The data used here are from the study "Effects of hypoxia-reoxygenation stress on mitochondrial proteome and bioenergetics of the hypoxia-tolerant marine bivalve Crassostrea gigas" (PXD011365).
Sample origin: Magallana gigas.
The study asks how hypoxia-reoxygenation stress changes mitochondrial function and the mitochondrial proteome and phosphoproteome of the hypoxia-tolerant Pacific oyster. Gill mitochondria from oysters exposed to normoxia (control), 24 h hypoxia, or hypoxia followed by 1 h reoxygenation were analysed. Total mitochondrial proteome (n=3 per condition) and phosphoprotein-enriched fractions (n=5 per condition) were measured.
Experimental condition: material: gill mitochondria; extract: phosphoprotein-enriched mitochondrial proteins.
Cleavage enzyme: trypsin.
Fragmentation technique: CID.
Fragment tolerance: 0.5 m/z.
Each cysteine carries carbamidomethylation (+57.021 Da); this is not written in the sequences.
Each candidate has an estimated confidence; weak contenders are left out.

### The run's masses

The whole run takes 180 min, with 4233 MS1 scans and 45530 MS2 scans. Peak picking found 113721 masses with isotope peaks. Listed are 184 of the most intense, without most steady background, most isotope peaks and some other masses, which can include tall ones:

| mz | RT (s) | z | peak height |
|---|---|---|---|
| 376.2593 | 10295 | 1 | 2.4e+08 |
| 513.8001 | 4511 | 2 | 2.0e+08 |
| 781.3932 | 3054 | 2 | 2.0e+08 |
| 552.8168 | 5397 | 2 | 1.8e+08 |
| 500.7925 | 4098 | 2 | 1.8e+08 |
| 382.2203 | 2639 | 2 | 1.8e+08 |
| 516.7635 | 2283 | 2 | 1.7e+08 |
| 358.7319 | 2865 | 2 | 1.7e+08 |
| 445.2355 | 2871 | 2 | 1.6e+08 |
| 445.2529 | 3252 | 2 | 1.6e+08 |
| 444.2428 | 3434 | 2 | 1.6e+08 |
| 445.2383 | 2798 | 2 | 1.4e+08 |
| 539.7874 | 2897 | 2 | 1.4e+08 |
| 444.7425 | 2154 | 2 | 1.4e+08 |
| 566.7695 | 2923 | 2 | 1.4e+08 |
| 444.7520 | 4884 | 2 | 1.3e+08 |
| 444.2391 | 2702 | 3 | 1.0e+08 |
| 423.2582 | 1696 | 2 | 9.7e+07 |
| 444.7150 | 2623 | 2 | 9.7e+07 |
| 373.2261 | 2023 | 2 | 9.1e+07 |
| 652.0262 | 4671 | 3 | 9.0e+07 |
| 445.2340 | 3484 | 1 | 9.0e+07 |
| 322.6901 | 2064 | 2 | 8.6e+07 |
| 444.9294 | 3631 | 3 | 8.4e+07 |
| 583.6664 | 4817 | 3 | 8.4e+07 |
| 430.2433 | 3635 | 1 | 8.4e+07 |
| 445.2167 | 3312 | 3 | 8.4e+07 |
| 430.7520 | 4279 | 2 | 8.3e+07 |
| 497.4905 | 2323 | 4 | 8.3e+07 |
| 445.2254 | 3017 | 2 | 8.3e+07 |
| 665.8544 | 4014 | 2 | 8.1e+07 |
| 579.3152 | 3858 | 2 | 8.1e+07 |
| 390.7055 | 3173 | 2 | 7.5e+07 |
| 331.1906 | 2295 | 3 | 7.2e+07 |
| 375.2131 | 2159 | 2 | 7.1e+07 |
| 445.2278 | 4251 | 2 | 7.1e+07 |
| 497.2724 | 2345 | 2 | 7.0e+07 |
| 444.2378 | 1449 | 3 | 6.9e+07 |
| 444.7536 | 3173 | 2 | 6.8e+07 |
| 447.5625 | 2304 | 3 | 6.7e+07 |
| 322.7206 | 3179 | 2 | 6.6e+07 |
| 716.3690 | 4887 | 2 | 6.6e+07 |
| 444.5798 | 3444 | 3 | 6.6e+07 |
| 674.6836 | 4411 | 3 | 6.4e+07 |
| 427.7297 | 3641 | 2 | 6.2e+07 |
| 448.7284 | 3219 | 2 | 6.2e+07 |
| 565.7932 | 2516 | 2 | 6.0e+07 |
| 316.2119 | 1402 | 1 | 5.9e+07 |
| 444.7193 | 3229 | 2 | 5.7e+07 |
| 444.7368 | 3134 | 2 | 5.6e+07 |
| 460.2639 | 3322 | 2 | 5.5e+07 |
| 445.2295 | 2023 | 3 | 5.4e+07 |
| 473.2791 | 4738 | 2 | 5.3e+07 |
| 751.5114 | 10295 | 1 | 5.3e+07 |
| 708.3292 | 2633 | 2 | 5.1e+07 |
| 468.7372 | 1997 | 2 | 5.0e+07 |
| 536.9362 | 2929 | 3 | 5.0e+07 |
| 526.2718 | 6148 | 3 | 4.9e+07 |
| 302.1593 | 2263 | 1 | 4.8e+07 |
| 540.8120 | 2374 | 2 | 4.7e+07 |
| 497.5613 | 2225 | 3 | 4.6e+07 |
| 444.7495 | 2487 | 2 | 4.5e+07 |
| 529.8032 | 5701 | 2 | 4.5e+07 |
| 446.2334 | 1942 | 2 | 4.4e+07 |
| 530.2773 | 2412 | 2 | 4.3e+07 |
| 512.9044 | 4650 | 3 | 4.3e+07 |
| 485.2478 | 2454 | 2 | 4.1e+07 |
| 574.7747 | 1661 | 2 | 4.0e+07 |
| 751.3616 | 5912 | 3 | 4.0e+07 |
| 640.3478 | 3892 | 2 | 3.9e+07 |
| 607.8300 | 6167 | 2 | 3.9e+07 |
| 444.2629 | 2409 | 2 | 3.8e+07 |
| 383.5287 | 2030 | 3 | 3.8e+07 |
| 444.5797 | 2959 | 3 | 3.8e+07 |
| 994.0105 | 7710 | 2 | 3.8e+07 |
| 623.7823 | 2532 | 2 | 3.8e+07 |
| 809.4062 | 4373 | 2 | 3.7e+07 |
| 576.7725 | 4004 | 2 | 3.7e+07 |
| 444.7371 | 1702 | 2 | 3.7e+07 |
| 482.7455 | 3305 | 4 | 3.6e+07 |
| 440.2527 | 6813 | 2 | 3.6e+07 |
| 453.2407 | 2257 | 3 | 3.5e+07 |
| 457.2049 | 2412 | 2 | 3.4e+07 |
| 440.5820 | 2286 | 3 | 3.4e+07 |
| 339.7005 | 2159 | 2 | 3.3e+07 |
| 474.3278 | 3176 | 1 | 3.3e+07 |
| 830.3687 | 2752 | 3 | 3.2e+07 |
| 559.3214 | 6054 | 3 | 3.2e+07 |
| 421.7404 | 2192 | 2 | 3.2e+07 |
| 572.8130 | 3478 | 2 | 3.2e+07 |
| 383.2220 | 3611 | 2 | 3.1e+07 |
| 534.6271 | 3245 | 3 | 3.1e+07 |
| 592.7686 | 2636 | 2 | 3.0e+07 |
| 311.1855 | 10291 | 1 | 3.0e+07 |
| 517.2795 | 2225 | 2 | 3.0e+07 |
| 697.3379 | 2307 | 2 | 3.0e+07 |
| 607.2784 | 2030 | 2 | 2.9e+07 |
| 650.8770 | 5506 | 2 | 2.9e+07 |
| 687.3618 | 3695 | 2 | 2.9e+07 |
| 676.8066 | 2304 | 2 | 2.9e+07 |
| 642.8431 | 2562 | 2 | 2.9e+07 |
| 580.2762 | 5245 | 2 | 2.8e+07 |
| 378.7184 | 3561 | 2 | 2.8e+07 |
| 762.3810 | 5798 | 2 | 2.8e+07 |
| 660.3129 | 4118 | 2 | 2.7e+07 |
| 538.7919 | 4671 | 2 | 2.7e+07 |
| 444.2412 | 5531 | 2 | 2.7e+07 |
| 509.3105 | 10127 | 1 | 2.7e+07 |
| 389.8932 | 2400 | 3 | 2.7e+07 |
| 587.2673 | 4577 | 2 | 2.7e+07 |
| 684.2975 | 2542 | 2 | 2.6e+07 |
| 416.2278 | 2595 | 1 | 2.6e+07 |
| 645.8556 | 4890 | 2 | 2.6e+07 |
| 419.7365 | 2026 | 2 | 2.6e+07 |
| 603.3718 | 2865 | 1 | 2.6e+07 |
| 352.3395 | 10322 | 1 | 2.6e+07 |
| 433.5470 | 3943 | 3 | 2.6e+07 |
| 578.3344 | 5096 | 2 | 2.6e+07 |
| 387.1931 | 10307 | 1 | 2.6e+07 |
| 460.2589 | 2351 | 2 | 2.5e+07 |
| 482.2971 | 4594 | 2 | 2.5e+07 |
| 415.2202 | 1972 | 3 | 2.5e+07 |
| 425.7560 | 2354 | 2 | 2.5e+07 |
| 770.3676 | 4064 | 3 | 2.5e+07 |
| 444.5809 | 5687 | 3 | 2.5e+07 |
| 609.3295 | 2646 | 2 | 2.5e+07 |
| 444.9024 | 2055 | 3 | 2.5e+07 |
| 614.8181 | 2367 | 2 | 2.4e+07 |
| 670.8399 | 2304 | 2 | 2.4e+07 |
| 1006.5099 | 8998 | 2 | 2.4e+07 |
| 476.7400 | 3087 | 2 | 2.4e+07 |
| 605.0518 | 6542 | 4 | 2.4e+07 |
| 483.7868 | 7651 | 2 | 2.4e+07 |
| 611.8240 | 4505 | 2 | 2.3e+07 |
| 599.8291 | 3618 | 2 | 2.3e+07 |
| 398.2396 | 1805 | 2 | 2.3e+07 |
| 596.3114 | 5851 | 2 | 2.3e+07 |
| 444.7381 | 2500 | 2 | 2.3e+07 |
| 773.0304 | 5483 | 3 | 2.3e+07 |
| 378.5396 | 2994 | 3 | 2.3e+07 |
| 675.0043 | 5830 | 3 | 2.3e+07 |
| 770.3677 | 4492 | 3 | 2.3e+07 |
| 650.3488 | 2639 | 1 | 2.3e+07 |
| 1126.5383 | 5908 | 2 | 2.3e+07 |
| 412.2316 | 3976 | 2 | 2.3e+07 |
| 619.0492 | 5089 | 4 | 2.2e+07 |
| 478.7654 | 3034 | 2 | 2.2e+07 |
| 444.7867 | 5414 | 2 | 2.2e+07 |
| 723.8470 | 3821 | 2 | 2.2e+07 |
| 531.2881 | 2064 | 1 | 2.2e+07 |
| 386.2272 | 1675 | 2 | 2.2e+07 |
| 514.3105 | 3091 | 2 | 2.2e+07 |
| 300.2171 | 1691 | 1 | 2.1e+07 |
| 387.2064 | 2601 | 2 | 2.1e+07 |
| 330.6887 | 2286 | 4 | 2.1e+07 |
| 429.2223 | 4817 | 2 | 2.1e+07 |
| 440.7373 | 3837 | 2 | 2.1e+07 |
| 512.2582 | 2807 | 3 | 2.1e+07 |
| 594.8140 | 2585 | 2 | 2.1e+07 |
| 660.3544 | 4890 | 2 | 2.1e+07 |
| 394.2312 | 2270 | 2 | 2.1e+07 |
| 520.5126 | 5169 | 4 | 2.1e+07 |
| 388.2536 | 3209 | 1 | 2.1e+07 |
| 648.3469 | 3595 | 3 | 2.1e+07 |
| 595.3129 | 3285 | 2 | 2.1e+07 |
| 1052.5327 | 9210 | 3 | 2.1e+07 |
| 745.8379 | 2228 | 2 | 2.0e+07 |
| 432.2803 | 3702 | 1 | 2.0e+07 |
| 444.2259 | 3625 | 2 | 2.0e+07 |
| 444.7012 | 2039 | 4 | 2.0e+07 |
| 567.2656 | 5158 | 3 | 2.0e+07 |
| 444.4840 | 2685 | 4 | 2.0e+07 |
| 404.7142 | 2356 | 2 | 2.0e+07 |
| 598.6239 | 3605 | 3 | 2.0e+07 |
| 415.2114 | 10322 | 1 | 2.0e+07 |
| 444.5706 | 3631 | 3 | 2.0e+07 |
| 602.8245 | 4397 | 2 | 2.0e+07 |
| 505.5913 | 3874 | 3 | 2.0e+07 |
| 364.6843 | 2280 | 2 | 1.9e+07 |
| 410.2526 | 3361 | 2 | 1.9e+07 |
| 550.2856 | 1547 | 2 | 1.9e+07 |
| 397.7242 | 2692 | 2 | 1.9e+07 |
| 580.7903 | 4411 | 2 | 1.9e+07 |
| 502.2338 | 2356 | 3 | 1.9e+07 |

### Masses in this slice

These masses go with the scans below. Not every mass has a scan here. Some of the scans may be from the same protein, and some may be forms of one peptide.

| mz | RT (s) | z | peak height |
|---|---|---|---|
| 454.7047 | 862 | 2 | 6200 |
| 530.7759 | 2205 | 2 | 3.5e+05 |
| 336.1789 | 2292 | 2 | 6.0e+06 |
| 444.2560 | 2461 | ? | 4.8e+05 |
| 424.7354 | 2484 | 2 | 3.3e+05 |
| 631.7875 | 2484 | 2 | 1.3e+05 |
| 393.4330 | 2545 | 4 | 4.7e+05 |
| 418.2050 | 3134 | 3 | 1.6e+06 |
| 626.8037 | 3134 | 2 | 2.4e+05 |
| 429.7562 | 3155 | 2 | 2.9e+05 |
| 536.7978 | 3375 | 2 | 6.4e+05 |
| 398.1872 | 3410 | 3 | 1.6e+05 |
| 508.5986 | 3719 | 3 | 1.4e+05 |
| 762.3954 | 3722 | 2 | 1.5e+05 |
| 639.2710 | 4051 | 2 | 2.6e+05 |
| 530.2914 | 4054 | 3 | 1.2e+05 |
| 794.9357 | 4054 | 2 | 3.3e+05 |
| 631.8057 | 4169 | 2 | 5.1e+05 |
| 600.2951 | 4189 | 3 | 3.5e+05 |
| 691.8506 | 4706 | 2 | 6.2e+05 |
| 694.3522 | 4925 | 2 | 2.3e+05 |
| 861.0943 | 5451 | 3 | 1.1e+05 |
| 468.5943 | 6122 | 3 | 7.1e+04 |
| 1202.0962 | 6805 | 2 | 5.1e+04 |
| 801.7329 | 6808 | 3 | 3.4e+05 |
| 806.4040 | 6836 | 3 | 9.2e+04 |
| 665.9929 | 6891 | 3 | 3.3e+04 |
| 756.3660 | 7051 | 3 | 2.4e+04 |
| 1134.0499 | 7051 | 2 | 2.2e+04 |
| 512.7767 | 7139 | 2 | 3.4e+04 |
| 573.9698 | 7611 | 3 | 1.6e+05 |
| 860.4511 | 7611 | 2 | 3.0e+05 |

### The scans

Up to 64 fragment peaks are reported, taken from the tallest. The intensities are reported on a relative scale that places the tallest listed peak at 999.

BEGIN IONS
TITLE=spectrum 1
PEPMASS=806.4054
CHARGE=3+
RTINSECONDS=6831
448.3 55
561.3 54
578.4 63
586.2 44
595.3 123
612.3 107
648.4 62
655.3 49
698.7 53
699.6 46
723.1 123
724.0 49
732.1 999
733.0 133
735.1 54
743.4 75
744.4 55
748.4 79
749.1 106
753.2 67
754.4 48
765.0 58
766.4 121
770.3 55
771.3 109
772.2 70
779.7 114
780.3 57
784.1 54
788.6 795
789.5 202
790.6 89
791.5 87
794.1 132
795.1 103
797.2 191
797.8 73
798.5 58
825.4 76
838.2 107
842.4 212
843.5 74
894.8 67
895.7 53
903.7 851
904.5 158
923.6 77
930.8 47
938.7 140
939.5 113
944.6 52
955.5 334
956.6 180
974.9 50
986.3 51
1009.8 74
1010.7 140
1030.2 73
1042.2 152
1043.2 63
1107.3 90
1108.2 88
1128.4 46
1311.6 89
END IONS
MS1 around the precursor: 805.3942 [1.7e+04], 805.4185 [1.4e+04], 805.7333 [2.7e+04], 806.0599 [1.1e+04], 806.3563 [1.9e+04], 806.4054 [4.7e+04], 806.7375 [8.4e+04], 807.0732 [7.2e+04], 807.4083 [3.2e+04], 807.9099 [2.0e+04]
Peptide call: no peptide assigned

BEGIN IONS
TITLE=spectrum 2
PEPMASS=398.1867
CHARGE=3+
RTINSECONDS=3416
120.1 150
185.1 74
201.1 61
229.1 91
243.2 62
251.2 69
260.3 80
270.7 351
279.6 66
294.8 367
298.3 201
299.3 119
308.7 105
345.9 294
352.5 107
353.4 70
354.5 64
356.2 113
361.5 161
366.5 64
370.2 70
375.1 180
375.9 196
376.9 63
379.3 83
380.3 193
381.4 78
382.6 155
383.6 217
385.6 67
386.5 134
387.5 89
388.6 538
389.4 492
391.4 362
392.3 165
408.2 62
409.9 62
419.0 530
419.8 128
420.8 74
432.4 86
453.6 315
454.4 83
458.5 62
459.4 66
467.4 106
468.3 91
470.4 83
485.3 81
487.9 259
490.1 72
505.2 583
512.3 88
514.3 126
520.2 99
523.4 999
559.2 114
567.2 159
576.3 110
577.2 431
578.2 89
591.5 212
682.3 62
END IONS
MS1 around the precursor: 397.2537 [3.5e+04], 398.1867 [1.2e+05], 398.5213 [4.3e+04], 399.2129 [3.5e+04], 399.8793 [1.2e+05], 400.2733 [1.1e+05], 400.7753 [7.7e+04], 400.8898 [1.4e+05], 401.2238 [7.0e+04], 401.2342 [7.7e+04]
Peptide call: FAHEMGEMLK, probability 99%
Protein: BAR domain-containing protein (A0A8W8KF63, Magallana gigas)
Ion assignments: 120.1 [F immonium]; 201.1 [b_2-H2O]; 260.3 [y_2]; 308.7 [b_5++]; 356.2 [b_3]; 391.4 [y_3]; 419.0 [y_7++]; 467.4 [b_8++]; 485.3 [b_4]; 487.9 [y_8++]; 520.2 [y_4]; 523.4 [y_9++]; 577.2 [y_5]; 578.2 [y_5 isotope]

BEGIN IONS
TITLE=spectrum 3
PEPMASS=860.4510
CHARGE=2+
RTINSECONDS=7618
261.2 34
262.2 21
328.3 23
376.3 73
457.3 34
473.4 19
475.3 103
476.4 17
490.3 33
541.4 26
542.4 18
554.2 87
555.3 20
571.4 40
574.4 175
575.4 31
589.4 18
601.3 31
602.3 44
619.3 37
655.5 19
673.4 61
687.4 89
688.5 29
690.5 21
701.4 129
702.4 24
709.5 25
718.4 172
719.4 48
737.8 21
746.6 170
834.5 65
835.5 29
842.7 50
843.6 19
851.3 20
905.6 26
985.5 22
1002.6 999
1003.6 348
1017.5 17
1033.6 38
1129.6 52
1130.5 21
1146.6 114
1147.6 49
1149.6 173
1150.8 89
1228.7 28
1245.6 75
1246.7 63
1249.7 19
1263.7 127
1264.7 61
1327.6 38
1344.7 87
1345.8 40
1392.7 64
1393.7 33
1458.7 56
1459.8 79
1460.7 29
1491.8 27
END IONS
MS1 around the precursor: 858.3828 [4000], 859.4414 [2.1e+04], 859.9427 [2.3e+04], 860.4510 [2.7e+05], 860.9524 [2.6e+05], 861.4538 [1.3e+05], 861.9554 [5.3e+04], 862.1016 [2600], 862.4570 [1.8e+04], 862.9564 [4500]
Peptide call: VEVENFPAFIVVDNK, probability 99%
Protein: fumarate hydratase (A0A8W8K252, Magallana gigas)
Ion assignments: 261.2 [y_2]; 328.3 [b_3]; 376.3 [y_3]; 475.3 [y_4]; 476.4 [y_4 isotope]; 554.2 [b_5-NH3]; 555.3 [b_5-NH3 isotope]; 571.4 [b_5]; 574.4 [y_5]; 687.4 [y_6]; 688.5 [y_6 isotope]; 690.5 [a_6]; 701.4 [b_6-NH3]; 702.4 [b_6-NH3 isotope]; 718.4 [b_6]; 719.4 [b_6 isotope]; 746.6 [y_13++]; 834.5 [y_7]; 835.5 [y_7 isotope]; 905.6 [y_8]; 985.5 [y_9-NH3]; 1002.6 [y_9]; 1003.6 [y_9 isotope]; 1033.6 [b_9]; 1129.6 [b_10-NH3]; 1130.5 [b_10-NH3 isotope]; 1146.6 [b_10]; 1147.6 [b_10 isotope]; 1149.6 [y_10]; 1150.8 [y_10 isotope]; 1228.7 [b_11-NH3]; 1263.7 [y_11]; 1264.7 [y_11 isotope]; 1344.7 [b_12]; 1345.8 [b_12 isotope]; 1392.7 [y_12]; 1393.7 [y_12 isotope]; 1459.8 [b_13]; 1460.7 [b_13 isotope]; 1491.8 [y_13]

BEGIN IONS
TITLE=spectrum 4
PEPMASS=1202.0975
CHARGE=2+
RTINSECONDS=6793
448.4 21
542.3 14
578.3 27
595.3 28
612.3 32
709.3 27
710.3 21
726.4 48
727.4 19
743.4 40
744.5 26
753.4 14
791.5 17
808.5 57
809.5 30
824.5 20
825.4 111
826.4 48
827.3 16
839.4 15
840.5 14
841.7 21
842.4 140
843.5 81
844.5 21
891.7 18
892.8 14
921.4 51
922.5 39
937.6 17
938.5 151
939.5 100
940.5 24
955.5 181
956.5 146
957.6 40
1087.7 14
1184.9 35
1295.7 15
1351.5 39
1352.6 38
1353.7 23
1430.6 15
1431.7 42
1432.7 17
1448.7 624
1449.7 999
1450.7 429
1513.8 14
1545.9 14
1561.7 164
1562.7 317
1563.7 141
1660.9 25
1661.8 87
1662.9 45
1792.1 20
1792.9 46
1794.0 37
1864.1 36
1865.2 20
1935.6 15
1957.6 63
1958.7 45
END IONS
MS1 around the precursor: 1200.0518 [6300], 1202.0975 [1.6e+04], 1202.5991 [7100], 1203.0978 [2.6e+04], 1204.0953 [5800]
Peptide call: NANVAAAMVLPGCQDTGTAIIMGK, probability 90%
Protein: fumarate hydratase (A0A8W8K252, Magallana gigas)
Ion assignments: 448.4 [y_4]; 595.3 [b_7-NH3]; 612.3 [b_7]; 726.4 [b_8-NH3]; 727.4 [b_8-NH3 isotope]; 743.4 [b_8]; 824.5 [b_9-H2O]; 825.4 [b_9-NH3]; 826.4 [b_9-NH3 isotope]; 842.4 [b_9]; 843.5 [b_9 isotope]; 938.5 [b_10-NH3]; 939.5 [b_10-NH3 isotope]; 955.5 [b_10]; 1351.5 [y_13]; 1352.6 [y_13 isotope]; 1431.7 [y_14-NH3]; 1432.7 [y_14-NH3 isotope]; 1448.7 [y_14]; 1561.7 [y_15]; 1660.9 [y_16]

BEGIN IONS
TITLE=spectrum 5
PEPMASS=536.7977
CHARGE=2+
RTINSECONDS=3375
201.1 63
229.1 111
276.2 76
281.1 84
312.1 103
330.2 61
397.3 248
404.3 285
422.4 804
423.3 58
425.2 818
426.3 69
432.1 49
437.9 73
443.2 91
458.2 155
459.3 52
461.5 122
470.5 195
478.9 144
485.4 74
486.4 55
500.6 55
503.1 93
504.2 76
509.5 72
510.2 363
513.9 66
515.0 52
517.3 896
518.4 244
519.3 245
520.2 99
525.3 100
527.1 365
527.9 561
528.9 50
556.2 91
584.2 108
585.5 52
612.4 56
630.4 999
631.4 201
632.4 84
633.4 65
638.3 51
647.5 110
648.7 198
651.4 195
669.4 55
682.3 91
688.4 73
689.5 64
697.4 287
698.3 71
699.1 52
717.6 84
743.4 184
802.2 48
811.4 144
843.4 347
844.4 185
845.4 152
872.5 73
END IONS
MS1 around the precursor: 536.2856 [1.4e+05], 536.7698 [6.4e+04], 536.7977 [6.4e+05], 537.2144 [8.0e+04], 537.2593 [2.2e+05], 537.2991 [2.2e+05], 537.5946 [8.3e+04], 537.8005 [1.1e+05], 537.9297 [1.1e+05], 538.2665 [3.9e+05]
Peptide call: EAEIILQEK, probability 99%
Protein: ubiquitinyl hydrolase 1 (A0A8W8JHW4, Magallana gigas)
Ion assignments: 201.1 [b_2]; 276.2 [y_2]; 312.1 [b_3-H2O]; 330.2 [b_3]; 404.3 [y_3]; 425.2 [b_4-H2O]; 426.3 [b_4-H2O isotope]; 443.2 [b_4]; 517.3 [y_4]; 518.4 [y_4 isotope]; 527.9 [parent-H2O++]; 556.2 [b_5]; 612.4 [y_5-H2O]; 630.4 [y_5]; 631.4 [y_5 isotope]; 651.4 [b_6-H2O]; 669.4 [b_6]; 743.4 [y_6]; 872.5 [y_7]

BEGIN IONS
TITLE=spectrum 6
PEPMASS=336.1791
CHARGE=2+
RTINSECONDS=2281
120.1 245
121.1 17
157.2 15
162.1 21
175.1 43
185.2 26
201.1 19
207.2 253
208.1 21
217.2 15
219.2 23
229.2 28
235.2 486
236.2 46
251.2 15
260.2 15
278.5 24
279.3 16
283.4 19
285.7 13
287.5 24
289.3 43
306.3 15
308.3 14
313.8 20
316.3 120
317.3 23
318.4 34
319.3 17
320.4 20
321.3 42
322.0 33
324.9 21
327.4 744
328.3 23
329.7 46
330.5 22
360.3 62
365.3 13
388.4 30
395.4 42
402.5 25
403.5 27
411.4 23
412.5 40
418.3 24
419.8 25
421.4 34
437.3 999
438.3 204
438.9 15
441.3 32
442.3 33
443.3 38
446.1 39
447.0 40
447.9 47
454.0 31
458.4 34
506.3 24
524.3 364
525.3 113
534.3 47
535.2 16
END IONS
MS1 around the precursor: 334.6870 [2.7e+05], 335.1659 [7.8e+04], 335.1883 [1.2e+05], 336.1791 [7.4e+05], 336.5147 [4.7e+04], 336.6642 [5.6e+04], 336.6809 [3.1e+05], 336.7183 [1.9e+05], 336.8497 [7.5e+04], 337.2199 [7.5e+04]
Peptide call: no confident match

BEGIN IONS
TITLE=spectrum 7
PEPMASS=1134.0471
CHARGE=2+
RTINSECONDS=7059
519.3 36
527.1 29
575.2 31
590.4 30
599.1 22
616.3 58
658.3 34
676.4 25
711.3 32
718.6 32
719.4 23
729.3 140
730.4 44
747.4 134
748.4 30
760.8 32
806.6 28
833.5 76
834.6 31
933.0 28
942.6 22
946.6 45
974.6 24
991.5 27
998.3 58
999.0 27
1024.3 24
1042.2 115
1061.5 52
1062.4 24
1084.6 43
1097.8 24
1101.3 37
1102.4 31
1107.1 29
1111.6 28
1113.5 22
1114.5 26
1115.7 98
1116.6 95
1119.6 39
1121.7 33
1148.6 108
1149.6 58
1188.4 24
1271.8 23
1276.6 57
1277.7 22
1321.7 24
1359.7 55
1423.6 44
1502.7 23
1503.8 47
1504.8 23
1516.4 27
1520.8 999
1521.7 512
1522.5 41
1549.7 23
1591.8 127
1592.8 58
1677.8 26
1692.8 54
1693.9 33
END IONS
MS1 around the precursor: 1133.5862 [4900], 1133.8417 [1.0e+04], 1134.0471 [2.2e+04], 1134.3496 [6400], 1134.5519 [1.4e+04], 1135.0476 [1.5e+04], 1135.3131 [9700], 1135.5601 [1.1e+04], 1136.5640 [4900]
Peptide call: ALSMGDTAPFQSDIDQASSVVK, probability 99%
Protein: Leucine-rich repeat-containing protein 16A (CGI_10005776, K1QCS7, Magallana gigas)
Ion assignments: 519.3 [y_5]; 575.2 [b_6]; 590.4 [y_6]; 658.3 [b_7-H2O]; 676.4 [b_7]; 718.6 [y_7]; 729.3 [b_8-H2O]; 747.4 [b_8]; 748.4 [b_8 isotope]; 833.5 [y_8]; 834.6 [y_8 isotope]; 933.0 [y_18++]; 946.6 [y_9]; 991.5 [b_10]; 1042.2 [y_20++]; 1061.5 [y_10]; 1062.4 [y_10 isotope]; 1119.6 [b_11]; 1148.6 [y_11]; 1149.6 [y_11 isotope]; 1276.6 [y_12]; 1277.7 [y_12 isotope]; 1321.7 [b_13]; 1423.6 [y_13]; 1503.8 [y_14-NH3]; 1504.8 [y_14-NH3 isotope]; 1520.8 [y_14]; 1521.7 [y_14 isotope]; 1549.7 [b_15]; 1591.8 [y_15]; 1592.8 [y_15 isotope]; 1677.8 [b_16]; 1692.8 [y_16]; 1693.9 [y_16 isotope]

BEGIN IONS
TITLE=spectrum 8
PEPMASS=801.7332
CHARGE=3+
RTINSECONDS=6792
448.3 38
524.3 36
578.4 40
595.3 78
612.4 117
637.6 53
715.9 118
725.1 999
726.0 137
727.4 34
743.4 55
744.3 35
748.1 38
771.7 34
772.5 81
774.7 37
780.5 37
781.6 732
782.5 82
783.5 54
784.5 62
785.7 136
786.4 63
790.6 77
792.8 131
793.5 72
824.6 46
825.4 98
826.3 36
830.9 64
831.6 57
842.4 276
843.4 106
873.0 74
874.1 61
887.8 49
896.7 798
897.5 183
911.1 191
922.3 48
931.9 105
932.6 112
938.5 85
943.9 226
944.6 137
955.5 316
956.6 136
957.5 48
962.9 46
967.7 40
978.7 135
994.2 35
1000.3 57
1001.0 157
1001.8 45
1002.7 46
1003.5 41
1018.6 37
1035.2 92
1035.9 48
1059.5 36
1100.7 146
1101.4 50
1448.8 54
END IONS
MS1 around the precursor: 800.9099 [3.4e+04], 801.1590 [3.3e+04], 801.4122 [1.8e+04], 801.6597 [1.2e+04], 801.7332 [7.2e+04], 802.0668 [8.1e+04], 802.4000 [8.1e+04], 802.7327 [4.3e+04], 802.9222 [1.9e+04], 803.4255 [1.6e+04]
Same neutral mass as scan 4, in a different charge state and at about the same time. Recurring here: scan 4's b_7, b_8, b_9, b_10, y_4 and y_14.
Peptide call: NANVAAAMVLPGCQDTGTAIIMGK, probability 90%
Protein: fumarate hydratase (A0A8W8K252, Magallana gigas)
Ion assignments: 448.3 [y_4]; 524.3 [b_6-NH3]; 595.3 [b_7-NH3]; 612.4 [b_7]; 715.9 [y_14-H2O++]; 725.1 [y_14++]; 743.4 [b_8]; 772.5 [y_8-H2O or y_15-H2O++]; 781.6 [y_15++]; 790.6 [y_8]; 825.4 [b_9-NH3]; 826.3 [b_9-NH3 isotope]; 830.9 [y_16++]; 842.4 [b_9]; 843.4 [b_9 isotope]; 896.7 [y_17++]; 931.9 [y_18++]; 938.5 [b_10-NH3]; 955.5 [b_10]; 956.6 [b_10 isotope]; 967.7 [y_19++]; 978.7 [b_20++]; 1035.2 [b_21++]; 1100.7 [b_22++ or y_22-H2O++]; 1448.8 [y_14]

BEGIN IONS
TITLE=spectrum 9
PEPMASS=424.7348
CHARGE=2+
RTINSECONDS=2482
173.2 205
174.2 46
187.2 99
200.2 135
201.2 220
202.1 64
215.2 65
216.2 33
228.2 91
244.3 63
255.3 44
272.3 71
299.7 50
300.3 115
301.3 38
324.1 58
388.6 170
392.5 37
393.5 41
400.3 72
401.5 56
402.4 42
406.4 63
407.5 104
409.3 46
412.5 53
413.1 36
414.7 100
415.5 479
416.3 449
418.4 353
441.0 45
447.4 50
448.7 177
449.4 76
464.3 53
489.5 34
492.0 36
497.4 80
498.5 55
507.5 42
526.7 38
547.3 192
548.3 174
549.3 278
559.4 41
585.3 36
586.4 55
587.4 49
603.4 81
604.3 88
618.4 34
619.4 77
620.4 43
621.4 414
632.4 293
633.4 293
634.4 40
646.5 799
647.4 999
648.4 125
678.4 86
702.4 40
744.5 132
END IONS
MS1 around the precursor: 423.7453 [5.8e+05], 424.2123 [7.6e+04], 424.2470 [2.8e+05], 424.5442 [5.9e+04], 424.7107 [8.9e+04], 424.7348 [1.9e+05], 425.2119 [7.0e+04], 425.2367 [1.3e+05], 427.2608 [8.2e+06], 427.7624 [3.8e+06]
Peptide call: NLNNFVK, probability 70% or something else, probability 30%
Protein: BAR domain-containing protein (A0A8W8KF63, Magallana gigas), if the peptide is right
Ion assignments: 200.2 [a_2]; 228.2 [b_2]; 324.1 [b_3-H2O]; 415.5 [parent-H2O++]; 585.3 [b_5-H2O]; 603.4 [b_5]; 604.3 [y_5-NH3]; 621.4 [y_5]; 702.4 [b_6]

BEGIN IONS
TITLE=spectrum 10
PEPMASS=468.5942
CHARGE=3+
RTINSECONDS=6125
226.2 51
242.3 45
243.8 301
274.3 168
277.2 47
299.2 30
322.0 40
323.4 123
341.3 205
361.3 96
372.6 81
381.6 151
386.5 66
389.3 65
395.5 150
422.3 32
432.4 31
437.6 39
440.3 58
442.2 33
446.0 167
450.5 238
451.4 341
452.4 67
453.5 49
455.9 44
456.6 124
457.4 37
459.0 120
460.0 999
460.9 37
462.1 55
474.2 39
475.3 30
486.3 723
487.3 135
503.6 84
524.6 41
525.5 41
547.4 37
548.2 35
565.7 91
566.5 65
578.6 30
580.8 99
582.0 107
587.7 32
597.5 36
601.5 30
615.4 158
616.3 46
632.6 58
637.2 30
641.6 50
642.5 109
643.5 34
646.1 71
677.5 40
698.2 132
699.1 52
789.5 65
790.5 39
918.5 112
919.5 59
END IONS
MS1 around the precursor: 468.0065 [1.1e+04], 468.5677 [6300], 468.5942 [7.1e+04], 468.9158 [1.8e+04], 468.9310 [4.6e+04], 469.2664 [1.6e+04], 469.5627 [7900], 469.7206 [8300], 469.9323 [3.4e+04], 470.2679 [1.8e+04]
Peptide call: IKITWFEPDVR, probability 99%
Protein: Fibronectin type-III domain-containing protein (CGI_10002505, K1PTQ6, Magallana gigas)
Ion assignments: 242.3 [b_2]; 243.8 [y_4++]; 274.3 [y_2]; 381.6 [y_6++]; 389.3 [y_3]; 395.5 [b_6++]; 460.0 [b_7++]; 486.3 [y_4]; 487.3 [y_4 isotope]; 525.5 [y_8++]; 565.7 [b_9++]; 582.0 [y_9++]; 615.4 [y_5]; 616.3 [y_5 isotope]; 642.5 [b_5]; 643.5 [b_5 isotope]; 789.5 [b_6]; 790.5 [b_6 isotope]; 918.5 [b_7]; 919.5 [b_7 isotope]

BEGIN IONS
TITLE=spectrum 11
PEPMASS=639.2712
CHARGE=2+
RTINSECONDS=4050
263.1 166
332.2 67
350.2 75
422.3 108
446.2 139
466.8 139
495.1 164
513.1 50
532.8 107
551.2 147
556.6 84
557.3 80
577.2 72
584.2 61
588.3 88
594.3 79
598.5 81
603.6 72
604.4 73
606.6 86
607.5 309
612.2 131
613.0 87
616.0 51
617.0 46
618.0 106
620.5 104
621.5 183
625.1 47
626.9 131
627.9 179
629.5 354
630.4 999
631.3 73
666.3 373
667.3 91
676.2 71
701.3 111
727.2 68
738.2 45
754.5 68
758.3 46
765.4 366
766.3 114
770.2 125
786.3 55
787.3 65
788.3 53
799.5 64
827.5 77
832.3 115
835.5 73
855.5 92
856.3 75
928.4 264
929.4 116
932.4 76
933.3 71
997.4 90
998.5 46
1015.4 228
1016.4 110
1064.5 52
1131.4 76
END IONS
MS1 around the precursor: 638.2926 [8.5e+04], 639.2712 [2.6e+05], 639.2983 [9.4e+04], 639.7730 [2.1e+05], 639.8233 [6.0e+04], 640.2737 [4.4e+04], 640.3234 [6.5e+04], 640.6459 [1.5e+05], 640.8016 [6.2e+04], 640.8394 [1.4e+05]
Peptide call: M(ox)DSYVDEFQK, probability 99%
Protein: fumarate hydratase (A0A8W8K252, Magallana gigas)
Ion assignments: 263.1 [b_2]; 332.2 [b_3-H2O]; 422.3 [y_3]; 495.1 [b_4-H2O]; 513.1 [b_4]; 551.2 [y_4]; 584.2 [a_5]; 594.3 [b_5-H2O]; 612.2 [b_5]; 630.4 [parent-H2O++]; 666.3 [y_5]; 667.3 [y_5 isotope]; 727.2 [b_6]; 765.4 [y_6]; 766.3 [y_6 isotope]; 928.4 [y_7]; 929.4 [y_7 isotope]; 1015.4 [y_8]; 1016.4 [y_8 isotope]; 1131.4 [b_9]

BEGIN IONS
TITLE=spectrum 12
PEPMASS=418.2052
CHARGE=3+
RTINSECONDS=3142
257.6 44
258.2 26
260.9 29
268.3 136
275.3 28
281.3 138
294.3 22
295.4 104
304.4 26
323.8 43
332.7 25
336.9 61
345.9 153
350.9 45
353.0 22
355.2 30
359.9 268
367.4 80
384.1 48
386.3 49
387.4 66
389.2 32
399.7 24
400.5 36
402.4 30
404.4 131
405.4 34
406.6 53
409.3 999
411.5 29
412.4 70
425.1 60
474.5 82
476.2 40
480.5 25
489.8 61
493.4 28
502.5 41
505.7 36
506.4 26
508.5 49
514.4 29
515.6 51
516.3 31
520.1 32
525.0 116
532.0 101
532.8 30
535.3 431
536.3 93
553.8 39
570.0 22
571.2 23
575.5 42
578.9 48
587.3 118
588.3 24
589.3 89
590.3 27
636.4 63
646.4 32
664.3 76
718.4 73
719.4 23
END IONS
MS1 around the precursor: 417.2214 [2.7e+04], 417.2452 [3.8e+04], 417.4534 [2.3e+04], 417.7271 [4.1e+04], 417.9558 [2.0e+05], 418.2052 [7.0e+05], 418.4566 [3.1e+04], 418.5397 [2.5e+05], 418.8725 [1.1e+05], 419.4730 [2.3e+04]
Peptide call: GFRDLEMEQK, probability 99%
Protein: fumarate hydratase (A0A8W8K252, Magallana gigas)
Ion assignments: 268.3 [y_4++]; 295.4 [b_5++]; 359.9 [b_6++]; 525.0 [y_8++]; 535.3 [y_4]; 536.3 [y_4 isotope]; 589.3 [b_5]; 590.3 [b_5 isotope]; 664.3 [y_5]; 718.4 [b_6]; 719.4 [b_6 isotope]

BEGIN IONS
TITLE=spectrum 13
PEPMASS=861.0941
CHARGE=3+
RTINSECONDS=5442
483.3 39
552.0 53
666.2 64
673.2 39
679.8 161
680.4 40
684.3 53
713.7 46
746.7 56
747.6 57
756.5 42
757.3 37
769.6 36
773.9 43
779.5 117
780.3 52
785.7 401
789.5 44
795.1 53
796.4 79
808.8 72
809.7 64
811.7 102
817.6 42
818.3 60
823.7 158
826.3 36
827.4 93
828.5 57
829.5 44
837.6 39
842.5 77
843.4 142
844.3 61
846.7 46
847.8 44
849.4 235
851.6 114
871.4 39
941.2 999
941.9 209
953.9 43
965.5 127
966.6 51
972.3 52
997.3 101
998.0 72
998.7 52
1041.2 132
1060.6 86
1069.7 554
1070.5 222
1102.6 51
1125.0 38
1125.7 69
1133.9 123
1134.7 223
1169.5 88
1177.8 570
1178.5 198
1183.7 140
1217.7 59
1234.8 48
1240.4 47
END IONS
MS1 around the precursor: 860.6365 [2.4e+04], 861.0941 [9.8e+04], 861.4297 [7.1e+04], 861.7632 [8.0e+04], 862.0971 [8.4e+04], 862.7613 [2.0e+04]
Peptide call: LNSEGSLPQYFKDHPVYYAGPAK, probability 99%
Protein: fumarate hydratase (A0A8W8K252, Magallana gigas)
Ion assignments: 684.3 [b_7-NH3]; 785.7 [y_21+++]; 823.7 [y_22+++]; 941.2 [y_16++]; 965.5 [y_9]; 966.6 [y_9 isotope]; 997.3 [y_17++]; 1041.2 [y_18++]; 1060.6 [y_19-H2O++]; 1069.7 [y_19++]; 1102.6 [y_10]; 1133.9 [y_20++ or b_20++]; 1177.8 [y_21++]; 1217.7 [y_11]; 1234.8 [y_22++]

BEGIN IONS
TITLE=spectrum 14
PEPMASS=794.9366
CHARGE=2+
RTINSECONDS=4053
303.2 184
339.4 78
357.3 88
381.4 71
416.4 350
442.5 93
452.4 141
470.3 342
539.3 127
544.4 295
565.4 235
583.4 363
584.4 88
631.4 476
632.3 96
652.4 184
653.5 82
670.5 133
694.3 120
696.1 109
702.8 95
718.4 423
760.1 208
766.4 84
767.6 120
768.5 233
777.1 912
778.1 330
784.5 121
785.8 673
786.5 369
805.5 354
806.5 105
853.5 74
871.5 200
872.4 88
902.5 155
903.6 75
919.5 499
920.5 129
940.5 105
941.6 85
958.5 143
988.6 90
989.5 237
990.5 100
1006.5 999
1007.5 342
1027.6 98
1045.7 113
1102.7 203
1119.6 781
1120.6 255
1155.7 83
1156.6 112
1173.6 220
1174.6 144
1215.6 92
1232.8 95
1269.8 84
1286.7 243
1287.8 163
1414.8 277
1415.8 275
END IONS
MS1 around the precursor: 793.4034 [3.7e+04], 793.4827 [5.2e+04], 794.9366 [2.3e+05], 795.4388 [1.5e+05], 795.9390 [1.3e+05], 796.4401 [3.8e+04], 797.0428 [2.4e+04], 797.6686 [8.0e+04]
Peptide call: LATAILSNSSSQLQR, probability 99%
Protein: Leucine-rich repeat-containing protein 16A (CGI_10005776, K1QCS7, Magallana gigas)
Ion assignments: 303.2 [y_2]; 339.4 [b_4-H2O]; 357.3 [b_4]; 416.4 [y_3]; 452.4 [b_5-H2O]; 470.3 [b_5]; 544.4 [y_4]; 565.4 [b_6-H2O]; 583.4 [b_6]; 584.4 [b_6 isotope]; 631.4 [y_5]; 632.3 [y_5 isotope]; 652.4 [b_7-H2O or y_12++]; 670.5 [b_7]; 718.4 [y_6]; 766.4 [b_8-H2O]; 784.5 [b_8]; 785.8 [parent-H2O++]; 805.5 [y_7]; 806.5 [y_7 isotope]; 853.5 [b_9-H2O]; 871.5 [b_9]; 872.4 [b_9 isotope]; 902.5 [y_8-NH3]; 903.6 [y_8-NH3 isotope]; 919.5 [y_8]; 920.5 [y_8 isotope]; 940.5 [b_10-H2O]; 958.5 [b_10]; 988.6 [y_9-H2O]; 989.5 [y_9-NH3]; 990.5 [y_9-NH3 isotope]; 1006.5 [y_9]; 1007.5 [y_9 isotope]; 1027.6 [b_11-H2O]; 1045.7 [b_11]; 1119.6 [y_10]; 1120.6 [y_10 isotope]; 1156.6 [b_12-NH3]; 1173.6 [b_12]; 1174.6 [b_12 isotope]; 1215.6 [y_11-NH3]; 1232.8 [y_11]; 1269.8 [b_13-NH3]; 1286.7 [b_13]; 1287.8 [b_13 isotope]; 1414.8 [b_14]; 1415.8 [b_14 isotope]

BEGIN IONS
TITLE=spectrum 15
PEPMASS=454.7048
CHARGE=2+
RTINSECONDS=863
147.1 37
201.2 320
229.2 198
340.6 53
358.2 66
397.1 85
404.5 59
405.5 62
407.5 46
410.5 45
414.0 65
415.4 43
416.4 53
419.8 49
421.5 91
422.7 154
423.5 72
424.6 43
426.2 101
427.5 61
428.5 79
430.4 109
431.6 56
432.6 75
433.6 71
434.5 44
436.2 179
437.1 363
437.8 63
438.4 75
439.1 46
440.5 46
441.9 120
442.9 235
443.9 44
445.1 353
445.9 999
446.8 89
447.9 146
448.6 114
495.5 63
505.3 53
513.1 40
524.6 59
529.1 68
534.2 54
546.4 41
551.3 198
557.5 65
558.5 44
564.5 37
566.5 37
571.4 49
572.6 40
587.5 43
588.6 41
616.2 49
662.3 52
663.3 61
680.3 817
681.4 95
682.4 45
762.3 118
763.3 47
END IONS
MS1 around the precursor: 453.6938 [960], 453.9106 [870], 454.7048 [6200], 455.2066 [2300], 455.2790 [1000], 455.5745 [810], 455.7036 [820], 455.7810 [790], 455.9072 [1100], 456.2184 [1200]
Peptide call: DLEM(ox)EQK, probability 95%
Protein: fumarate hydratase (A0A8W8K252, Magallana gigas)
Ion assignments: 147.1 [y_1]; 201.2 [a_2]; 229.2 [b_2]; 358.2 [b_3]; 397.1 [y_6++]; 445.9 [parent-H2O++]; 505.3 [b_4]; 534.2 [y_4-NH3]; 551.3 [y_4]; 616.2 [b_5-H2O]; 662.3 [y_5-H2O]; 663.3 [y_5-NH3]; 680.3 [y_5]; 681.4 [y_5 isotope]; 762.3 [b_6]; 763.3 [b_6 isotope]

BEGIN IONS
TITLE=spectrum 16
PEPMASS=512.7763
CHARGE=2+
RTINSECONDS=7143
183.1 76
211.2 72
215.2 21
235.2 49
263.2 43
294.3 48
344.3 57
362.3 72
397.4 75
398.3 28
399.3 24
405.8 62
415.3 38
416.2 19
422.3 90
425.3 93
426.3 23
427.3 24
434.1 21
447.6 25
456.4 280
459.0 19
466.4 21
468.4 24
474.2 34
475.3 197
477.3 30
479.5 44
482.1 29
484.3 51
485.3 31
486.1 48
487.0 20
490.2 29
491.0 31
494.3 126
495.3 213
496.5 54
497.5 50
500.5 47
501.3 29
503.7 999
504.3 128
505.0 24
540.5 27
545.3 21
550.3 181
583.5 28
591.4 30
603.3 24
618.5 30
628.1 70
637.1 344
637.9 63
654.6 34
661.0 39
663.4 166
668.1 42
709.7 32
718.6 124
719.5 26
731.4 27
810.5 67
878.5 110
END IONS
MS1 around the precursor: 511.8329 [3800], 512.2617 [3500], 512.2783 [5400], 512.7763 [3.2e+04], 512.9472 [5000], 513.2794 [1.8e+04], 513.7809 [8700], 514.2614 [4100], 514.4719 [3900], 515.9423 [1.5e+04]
Peptide call: (ac)-ATFIQQFK, probability 99%
Protein: ATP-binding cassette sub-family A member 5 (CGI_10018629, K1S066, Magallana gigas)
Ion assignments: 215.2 [b_2]; 294.3 [y_2]; 344.3 [b_3-H2O]; 362.3 [b_3]; 422.3 [y_3]; 456.4 [y_7++]; 475.3 [b_4]; 503.7 [parent-H2O++]; 550.3 [y_4]; 603.3 [b_5]; 663.4 [y_5]; 731.4 [b_6]; 810.5 [y_6]; 878.5 [b_7]

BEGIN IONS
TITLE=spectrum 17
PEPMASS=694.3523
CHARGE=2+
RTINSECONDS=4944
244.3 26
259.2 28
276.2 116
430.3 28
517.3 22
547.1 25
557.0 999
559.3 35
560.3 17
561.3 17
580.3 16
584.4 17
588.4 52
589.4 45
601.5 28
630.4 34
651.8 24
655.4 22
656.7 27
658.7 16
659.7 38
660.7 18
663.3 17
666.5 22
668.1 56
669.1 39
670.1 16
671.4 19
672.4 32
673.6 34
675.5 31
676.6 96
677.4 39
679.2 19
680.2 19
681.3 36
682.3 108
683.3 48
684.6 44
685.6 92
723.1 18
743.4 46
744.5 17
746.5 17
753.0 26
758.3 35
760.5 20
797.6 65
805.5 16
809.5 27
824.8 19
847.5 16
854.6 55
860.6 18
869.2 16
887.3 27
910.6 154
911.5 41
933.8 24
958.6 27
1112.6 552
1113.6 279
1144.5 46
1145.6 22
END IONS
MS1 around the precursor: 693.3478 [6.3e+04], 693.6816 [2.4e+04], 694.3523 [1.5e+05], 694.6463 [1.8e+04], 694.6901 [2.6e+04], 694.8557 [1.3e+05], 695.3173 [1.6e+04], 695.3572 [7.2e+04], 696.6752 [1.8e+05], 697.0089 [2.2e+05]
Peptide call: FQPQEQISWPK, probability 99%
Protein: Cupin-like domain-containing protein (CGI_10020336, K1R3C7, Magallana gigas)
Ion assignments: 244.3 [y_2]; 259.2 [b_2-NH3]; 276.2 [b_2]; 430.3 [y_3]; 517.3 [y_4]; 557.0 [y_9++]; 685.6 [parent-H2O++]; 887.3 [y_7]; 958.6 [b_8]; 1112.6 [y_9]; 1113.6 [y_9 isotope]; 1144.5 [b_9]; 1145.6 [b_9 isotope]

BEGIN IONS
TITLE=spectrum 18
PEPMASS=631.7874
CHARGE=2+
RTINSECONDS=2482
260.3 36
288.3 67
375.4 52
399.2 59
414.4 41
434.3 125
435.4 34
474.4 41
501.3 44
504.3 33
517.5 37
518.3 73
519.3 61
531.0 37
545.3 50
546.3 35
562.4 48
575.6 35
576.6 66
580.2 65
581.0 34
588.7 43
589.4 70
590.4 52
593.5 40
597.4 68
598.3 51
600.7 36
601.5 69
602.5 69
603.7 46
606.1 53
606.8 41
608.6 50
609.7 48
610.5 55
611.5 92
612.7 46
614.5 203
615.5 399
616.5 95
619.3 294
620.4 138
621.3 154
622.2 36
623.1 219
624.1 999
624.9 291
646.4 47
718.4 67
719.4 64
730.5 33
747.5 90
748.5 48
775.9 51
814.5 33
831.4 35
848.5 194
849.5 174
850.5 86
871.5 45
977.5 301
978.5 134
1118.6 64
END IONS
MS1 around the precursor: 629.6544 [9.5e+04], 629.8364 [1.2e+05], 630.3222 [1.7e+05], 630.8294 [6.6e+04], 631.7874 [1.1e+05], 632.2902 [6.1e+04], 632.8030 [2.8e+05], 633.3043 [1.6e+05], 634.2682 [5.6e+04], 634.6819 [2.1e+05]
Peptide call: LDNAMEDVNNK, probability 90%
Protein: Metastasis suppressor protein 1 (CGI_10007248, K1RNZ2, Magallana gigas)
Ion assignments: 375.4 [y_3]; 414.4 [b_4]; 474.4 [y_4]; 545.3 [b_5]; 589.4 [y_5]; 623.1 [parent-H2O++]; 718.4 [y_6]; 831.4 [y_7-H2O]; 871.5 [b_8-NH3]

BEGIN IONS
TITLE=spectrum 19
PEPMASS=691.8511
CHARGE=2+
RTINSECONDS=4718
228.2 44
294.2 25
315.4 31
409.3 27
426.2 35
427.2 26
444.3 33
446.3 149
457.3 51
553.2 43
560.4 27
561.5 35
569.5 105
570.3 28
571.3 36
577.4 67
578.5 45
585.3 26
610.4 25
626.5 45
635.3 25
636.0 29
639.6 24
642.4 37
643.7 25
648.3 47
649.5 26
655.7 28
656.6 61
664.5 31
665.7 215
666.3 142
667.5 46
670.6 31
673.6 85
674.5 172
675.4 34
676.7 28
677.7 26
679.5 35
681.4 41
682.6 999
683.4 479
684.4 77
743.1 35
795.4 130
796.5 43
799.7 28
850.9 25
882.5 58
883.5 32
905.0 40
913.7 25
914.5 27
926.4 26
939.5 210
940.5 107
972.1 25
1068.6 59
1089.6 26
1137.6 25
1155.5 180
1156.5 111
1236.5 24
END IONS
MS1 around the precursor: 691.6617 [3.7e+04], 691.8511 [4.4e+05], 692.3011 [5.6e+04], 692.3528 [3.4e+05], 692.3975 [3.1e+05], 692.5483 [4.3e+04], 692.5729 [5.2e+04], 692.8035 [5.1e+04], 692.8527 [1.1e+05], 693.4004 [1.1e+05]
Peptide call: LNSEGSLPQYFK, probability 99%
Protein: fumarate hydratase (A0A8W8K252, Magallana gigas)
Ion assignments: 228.2 [b_2]; 294.2 [y_2]; 426.2 [b_4-H2O]; 444.3 [b_4]; 457.3 [y_3]; 569.5 [y_10-H2O++]; 571.3 [b_6-NH3]; 585.3 [y_4]; 635.3 [y_11++]; 795.4 [y_6]; 796.5 [y_6 isotope]; 882.5 [y_7]; 883.5 [y_7 isotope]; 926.4 [b_9]; 939.5 [y_8]; 940.5 [y_8 isotope]; 1068.6 [y_9]; 1089.6 [b_10]; 1137.6 [y_10-H2O]; 1155.5 [y_10]; 1156.5 [y_10 isotope]; 1236.5 [b_11]

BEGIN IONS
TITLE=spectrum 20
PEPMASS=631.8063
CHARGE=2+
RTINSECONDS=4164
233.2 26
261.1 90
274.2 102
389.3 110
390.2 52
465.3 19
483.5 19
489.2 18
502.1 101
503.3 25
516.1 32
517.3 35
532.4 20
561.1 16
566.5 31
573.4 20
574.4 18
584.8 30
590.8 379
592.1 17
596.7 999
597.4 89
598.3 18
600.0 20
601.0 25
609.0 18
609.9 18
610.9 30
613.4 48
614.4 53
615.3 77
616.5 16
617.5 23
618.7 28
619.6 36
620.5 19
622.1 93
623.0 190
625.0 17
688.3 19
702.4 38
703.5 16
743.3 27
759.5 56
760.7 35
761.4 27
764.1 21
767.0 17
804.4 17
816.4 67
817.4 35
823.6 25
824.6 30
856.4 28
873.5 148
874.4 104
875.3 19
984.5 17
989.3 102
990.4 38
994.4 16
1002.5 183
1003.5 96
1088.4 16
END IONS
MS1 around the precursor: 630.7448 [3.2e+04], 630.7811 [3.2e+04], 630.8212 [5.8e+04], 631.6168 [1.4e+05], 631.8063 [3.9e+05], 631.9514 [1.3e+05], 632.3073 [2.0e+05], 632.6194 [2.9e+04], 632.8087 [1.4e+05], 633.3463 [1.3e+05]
Peptide call: MEEGGGSLIDVR, probability 99%
Protein: ubiquitinyl hydrolase 1 (A0A8W8JHW4, Magallana gigas)
Ion assignments: 233.2 [a_2]; 261.1 [b_2]; 274.2 [y_2]; 389.3 [y_3]; 502.1 [y_4 or y_10++]; 566.5 [y_11++]; 597.4 [y_5-H2O]; 615.3 [y_5]; 616.5 [y_5 isotope]; 623.0 [parent-H2O++]; 702.4 [y_6]; 703.5 [y_6 isotope]; 743.3 [b_8-H2O]; 759.5 [y_7]; 761.4 [b_8]; 816.4 [y_8]; 817.4 [y_8 isotope]; 873.5 [y_9]; 989.3 [b_10]; 990.4 [b_10 isotope]; 1002.5 [y_10]; 1003.5 [y_10 isotope]

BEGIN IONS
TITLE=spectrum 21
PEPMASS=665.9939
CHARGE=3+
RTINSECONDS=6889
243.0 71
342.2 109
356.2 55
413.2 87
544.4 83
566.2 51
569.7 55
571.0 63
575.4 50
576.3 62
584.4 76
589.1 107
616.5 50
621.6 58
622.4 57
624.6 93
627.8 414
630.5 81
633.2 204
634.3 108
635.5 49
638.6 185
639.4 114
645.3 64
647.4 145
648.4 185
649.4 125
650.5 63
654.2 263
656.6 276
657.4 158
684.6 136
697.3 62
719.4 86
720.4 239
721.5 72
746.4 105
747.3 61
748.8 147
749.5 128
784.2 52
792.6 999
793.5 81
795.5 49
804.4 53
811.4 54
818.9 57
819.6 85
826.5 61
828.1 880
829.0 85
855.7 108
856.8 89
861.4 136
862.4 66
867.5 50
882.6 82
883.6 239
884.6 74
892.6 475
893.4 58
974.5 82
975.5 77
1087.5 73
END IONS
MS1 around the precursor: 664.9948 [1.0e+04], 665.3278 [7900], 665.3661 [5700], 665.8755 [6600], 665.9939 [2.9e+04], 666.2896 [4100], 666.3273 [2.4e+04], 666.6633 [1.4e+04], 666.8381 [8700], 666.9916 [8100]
Peptide call: DPEASENDRYVALEFLK, probability 99%
Protein: fumarate hydratase (A0A8W8K252, Magallana gigas)
Ion assignments: 342.2 [b_3]; 413.2 [b_4]; 589.1 [b_10++]; 627.8 [y_10++ or y_16+++]; 684.6 [y_11++]; 720.4 [y_6]; 721.5 [y_6 isotope]; 748.8 [y_12++]; 792.6 [y_13++]; 795.5 [b_14++]; 819.6 [y_7]; 828.1 [y_14++]; 883.6 [y_15-H2O++]; 892.6 [y_15++]

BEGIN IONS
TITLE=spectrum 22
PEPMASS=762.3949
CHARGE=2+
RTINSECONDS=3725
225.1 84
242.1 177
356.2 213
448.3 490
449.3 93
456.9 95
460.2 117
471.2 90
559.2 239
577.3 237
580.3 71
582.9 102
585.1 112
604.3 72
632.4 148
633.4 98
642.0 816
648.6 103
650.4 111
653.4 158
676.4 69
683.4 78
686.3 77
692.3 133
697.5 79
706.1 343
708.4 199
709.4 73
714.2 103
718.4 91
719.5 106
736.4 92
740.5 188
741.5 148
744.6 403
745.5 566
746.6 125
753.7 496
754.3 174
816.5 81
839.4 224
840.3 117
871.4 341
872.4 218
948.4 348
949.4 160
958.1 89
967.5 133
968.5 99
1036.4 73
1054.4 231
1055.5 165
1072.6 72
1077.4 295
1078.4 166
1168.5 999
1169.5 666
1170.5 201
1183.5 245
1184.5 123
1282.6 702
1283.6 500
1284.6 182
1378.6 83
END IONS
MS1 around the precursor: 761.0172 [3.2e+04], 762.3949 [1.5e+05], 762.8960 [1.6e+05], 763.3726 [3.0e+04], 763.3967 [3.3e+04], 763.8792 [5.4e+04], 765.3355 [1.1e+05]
Peptide call: IQNPSLYQQYAAK, probability 99%
Protein: Poly [ADP-ribose] polymerase (A0A8W8MP30, Magallana gigas)
Ion assignments: 225.1 [b_2-NH3]; 242.1 [b_2]; 356.2 [b_3]; 580.3 [y_5]; 585.1 [y_10++]; 642.0 [y_11++]; 653.4 [b_6]; 706.1 [y_12++]; 708.4 [y_6]; 709.4 [y_6 isotope]; 753.7 [parent-H2O++]; 816.5 [b_7]; 871.4 [y_7]; 872.4 [y_7 isotope]; 967.5 [y_8-NH3]; 968.5 [y_8-NH3 isotope]; 1072.6 [b_9]; 1168.5 [y_10]; 1169.5 [y_10 isotope]; 1282.6 [y_11]; 1283.6 [y_11 isotope]

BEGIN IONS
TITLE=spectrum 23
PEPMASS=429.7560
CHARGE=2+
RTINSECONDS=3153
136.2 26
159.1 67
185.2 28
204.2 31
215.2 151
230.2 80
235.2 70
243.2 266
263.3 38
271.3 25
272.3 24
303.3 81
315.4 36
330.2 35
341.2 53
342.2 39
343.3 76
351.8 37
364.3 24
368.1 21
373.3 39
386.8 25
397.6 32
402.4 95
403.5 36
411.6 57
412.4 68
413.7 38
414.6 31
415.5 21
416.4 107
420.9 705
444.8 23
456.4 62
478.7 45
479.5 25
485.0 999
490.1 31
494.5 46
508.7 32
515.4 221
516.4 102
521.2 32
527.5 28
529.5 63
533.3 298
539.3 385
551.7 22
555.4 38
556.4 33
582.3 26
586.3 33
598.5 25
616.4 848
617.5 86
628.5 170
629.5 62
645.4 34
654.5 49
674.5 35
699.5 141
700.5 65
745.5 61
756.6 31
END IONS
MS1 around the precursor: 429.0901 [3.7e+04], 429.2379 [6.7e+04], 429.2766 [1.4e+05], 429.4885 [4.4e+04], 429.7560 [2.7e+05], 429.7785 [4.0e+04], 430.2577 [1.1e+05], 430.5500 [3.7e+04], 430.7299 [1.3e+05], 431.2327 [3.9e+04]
Peptide call: IESLLQR, probability 90%
Protein: Leucine-rich repeat-containing protein 16A (CGI_10005776, K1QCS7, Magallana gigas)
Ion assignments: 215.2 [a_2]; 243.2 [b_2]; 303.3 [y_2]; 330.2 [b_3]; 416.4 [y_3]; 420.9 [parent-H2O++]; 529.5 [y_4]; 598.5 [y_5-H2O]; 616.4 [y_5]; 617.5 [y_5 isotope]; 745.5 [y_6]

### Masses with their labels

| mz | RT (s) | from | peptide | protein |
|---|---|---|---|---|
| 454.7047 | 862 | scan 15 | DLEM(ox)EQK | fumarate hydratase (A0A8W8K252) |
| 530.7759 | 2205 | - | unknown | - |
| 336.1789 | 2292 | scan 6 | unknown | - |
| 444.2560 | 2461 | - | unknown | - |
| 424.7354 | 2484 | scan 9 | NLNNFVK (uncertain) | BAR domain-containing protein (A0A8W8KF63), if the peptide is right |
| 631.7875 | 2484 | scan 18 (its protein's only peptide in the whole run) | LDNAMEDVNNK | Metastasis suppressor protein 1 (K1RNZ2) (rests on one peptide) |
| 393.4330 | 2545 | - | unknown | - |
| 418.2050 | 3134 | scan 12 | GFRDLEMEQK | fumarate hydratase (A0A8W8K252) |
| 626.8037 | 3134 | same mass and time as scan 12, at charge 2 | GFRDLEMEQK | fumarate hydratase (A0A8W8K252) |
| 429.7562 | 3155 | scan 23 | IESLLQR | Leucine-rich repeat-containing protein 16A (K1QCS7) |
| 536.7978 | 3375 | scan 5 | EAEIILQEK | ubiquitinyl hydrolase 1 (A0A8W8JHW4) |
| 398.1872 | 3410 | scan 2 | FAHEMGEMLK | BAR domain-containing protein (A0A8W8KF63) |
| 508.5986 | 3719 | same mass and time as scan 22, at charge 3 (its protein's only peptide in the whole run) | IQNPSLYQQYAAK | Poly [ADP-ribose] polymerase (A0A8W8MP30) (rests on one peptide) |
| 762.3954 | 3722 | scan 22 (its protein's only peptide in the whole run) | IQNPSLYQQYAAK | Poly [ADP-ribose] polymerase (A0A8W8MP30) (rests on one peptide) |
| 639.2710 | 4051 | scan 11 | M(ox)DSYVDEFQK | fumarate hydratase (A0A8W8K252) |
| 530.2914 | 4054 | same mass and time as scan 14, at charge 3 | LATAILSNSSSQLQR | Leucine-rich repeat-containing protein 16A (K1QCS7) |
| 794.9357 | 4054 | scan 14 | LATAILSNSSSQLQR | Leucine-rich repeat-containing protein 16A (K1QCS7) |
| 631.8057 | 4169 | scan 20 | MEEGGGSLIDVR | ubiquitinyl hydrolase 1 (A0A8W8JHW4) |
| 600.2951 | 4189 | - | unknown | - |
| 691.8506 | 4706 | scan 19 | LNSEGSLPQYFK | fumarate hydratase (A0A8W8K252) |
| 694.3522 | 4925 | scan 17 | FQPQEQISWPK | Cupin-like domain-containing protein (K1R3C7) |
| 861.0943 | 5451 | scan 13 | LNSEGSLPQYFKDHPVYYAGPAK | fumarate hydratase (A0A8W8K252) |
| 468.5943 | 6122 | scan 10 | IKITWFEPDVR | Fibronectin type-III domain-containing protein (K1PTQ6) |
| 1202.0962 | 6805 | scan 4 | NANVAAAMVLPGCQDTGTAIIMGK | fumarate hydratase (A0A8W8K252) |
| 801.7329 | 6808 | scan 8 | NANVAAAMVLPGCQDTGTAIIMGK | fumarate hydratase (A0A8W8K252) |
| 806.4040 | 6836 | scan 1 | unknown | - |
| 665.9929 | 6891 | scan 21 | DPEASENDRYVALEFLK | fumarate hydratase (A0A8W8K252) |
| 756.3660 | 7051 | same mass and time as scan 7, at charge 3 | ALSMGDTAPFQSDIDQASSVVK | Leucine-rich repeat-containing protein 16A (K1QCS7) |
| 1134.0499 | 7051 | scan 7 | ALSMGDTAPFQSDIDQASSVVK | Leucine-rich repeat-containing protein 16A (K1QCS7) |
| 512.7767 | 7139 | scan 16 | (ac)-ATFIQQFK | ATP-binding cassette sub-family A member 5 (K1S066) |
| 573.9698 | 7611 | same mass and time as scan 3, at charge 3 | VEVENFPAFIVVDNK | fumarate hydratase (A0A8W8K252) |
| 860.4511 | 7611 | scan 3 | VEVENFPAFIVVDNK | fumarate hydratase (A0A8W8K252) |

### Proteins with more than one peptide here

- Scans 3, 4, 8, 11, 12, 13, 15, 19 and 21: 8 peptides of fumarate hydratase (A0A8W8K252, Magallana gigas). These scans cover residues 103-143, 293-302, 431-453, 471-480 and 543-557 of its 568 residues.
- Scans 5 and 20: 2 peptides of ubiquitinyl hydrolase 1 (A0A8W8JHW4, Magallana gigas). These scans cover residues 249-260 and 464-472 of its 521 residues.
- Scans 7, 14 and 23: 3 peptides of Leucine-rich repeat-containing protein 16A (CGI_10005776, K1QCS7, Magallana gigas). These scans cover residues 315-329, 708-714 and 755-776 of its 1659 residues.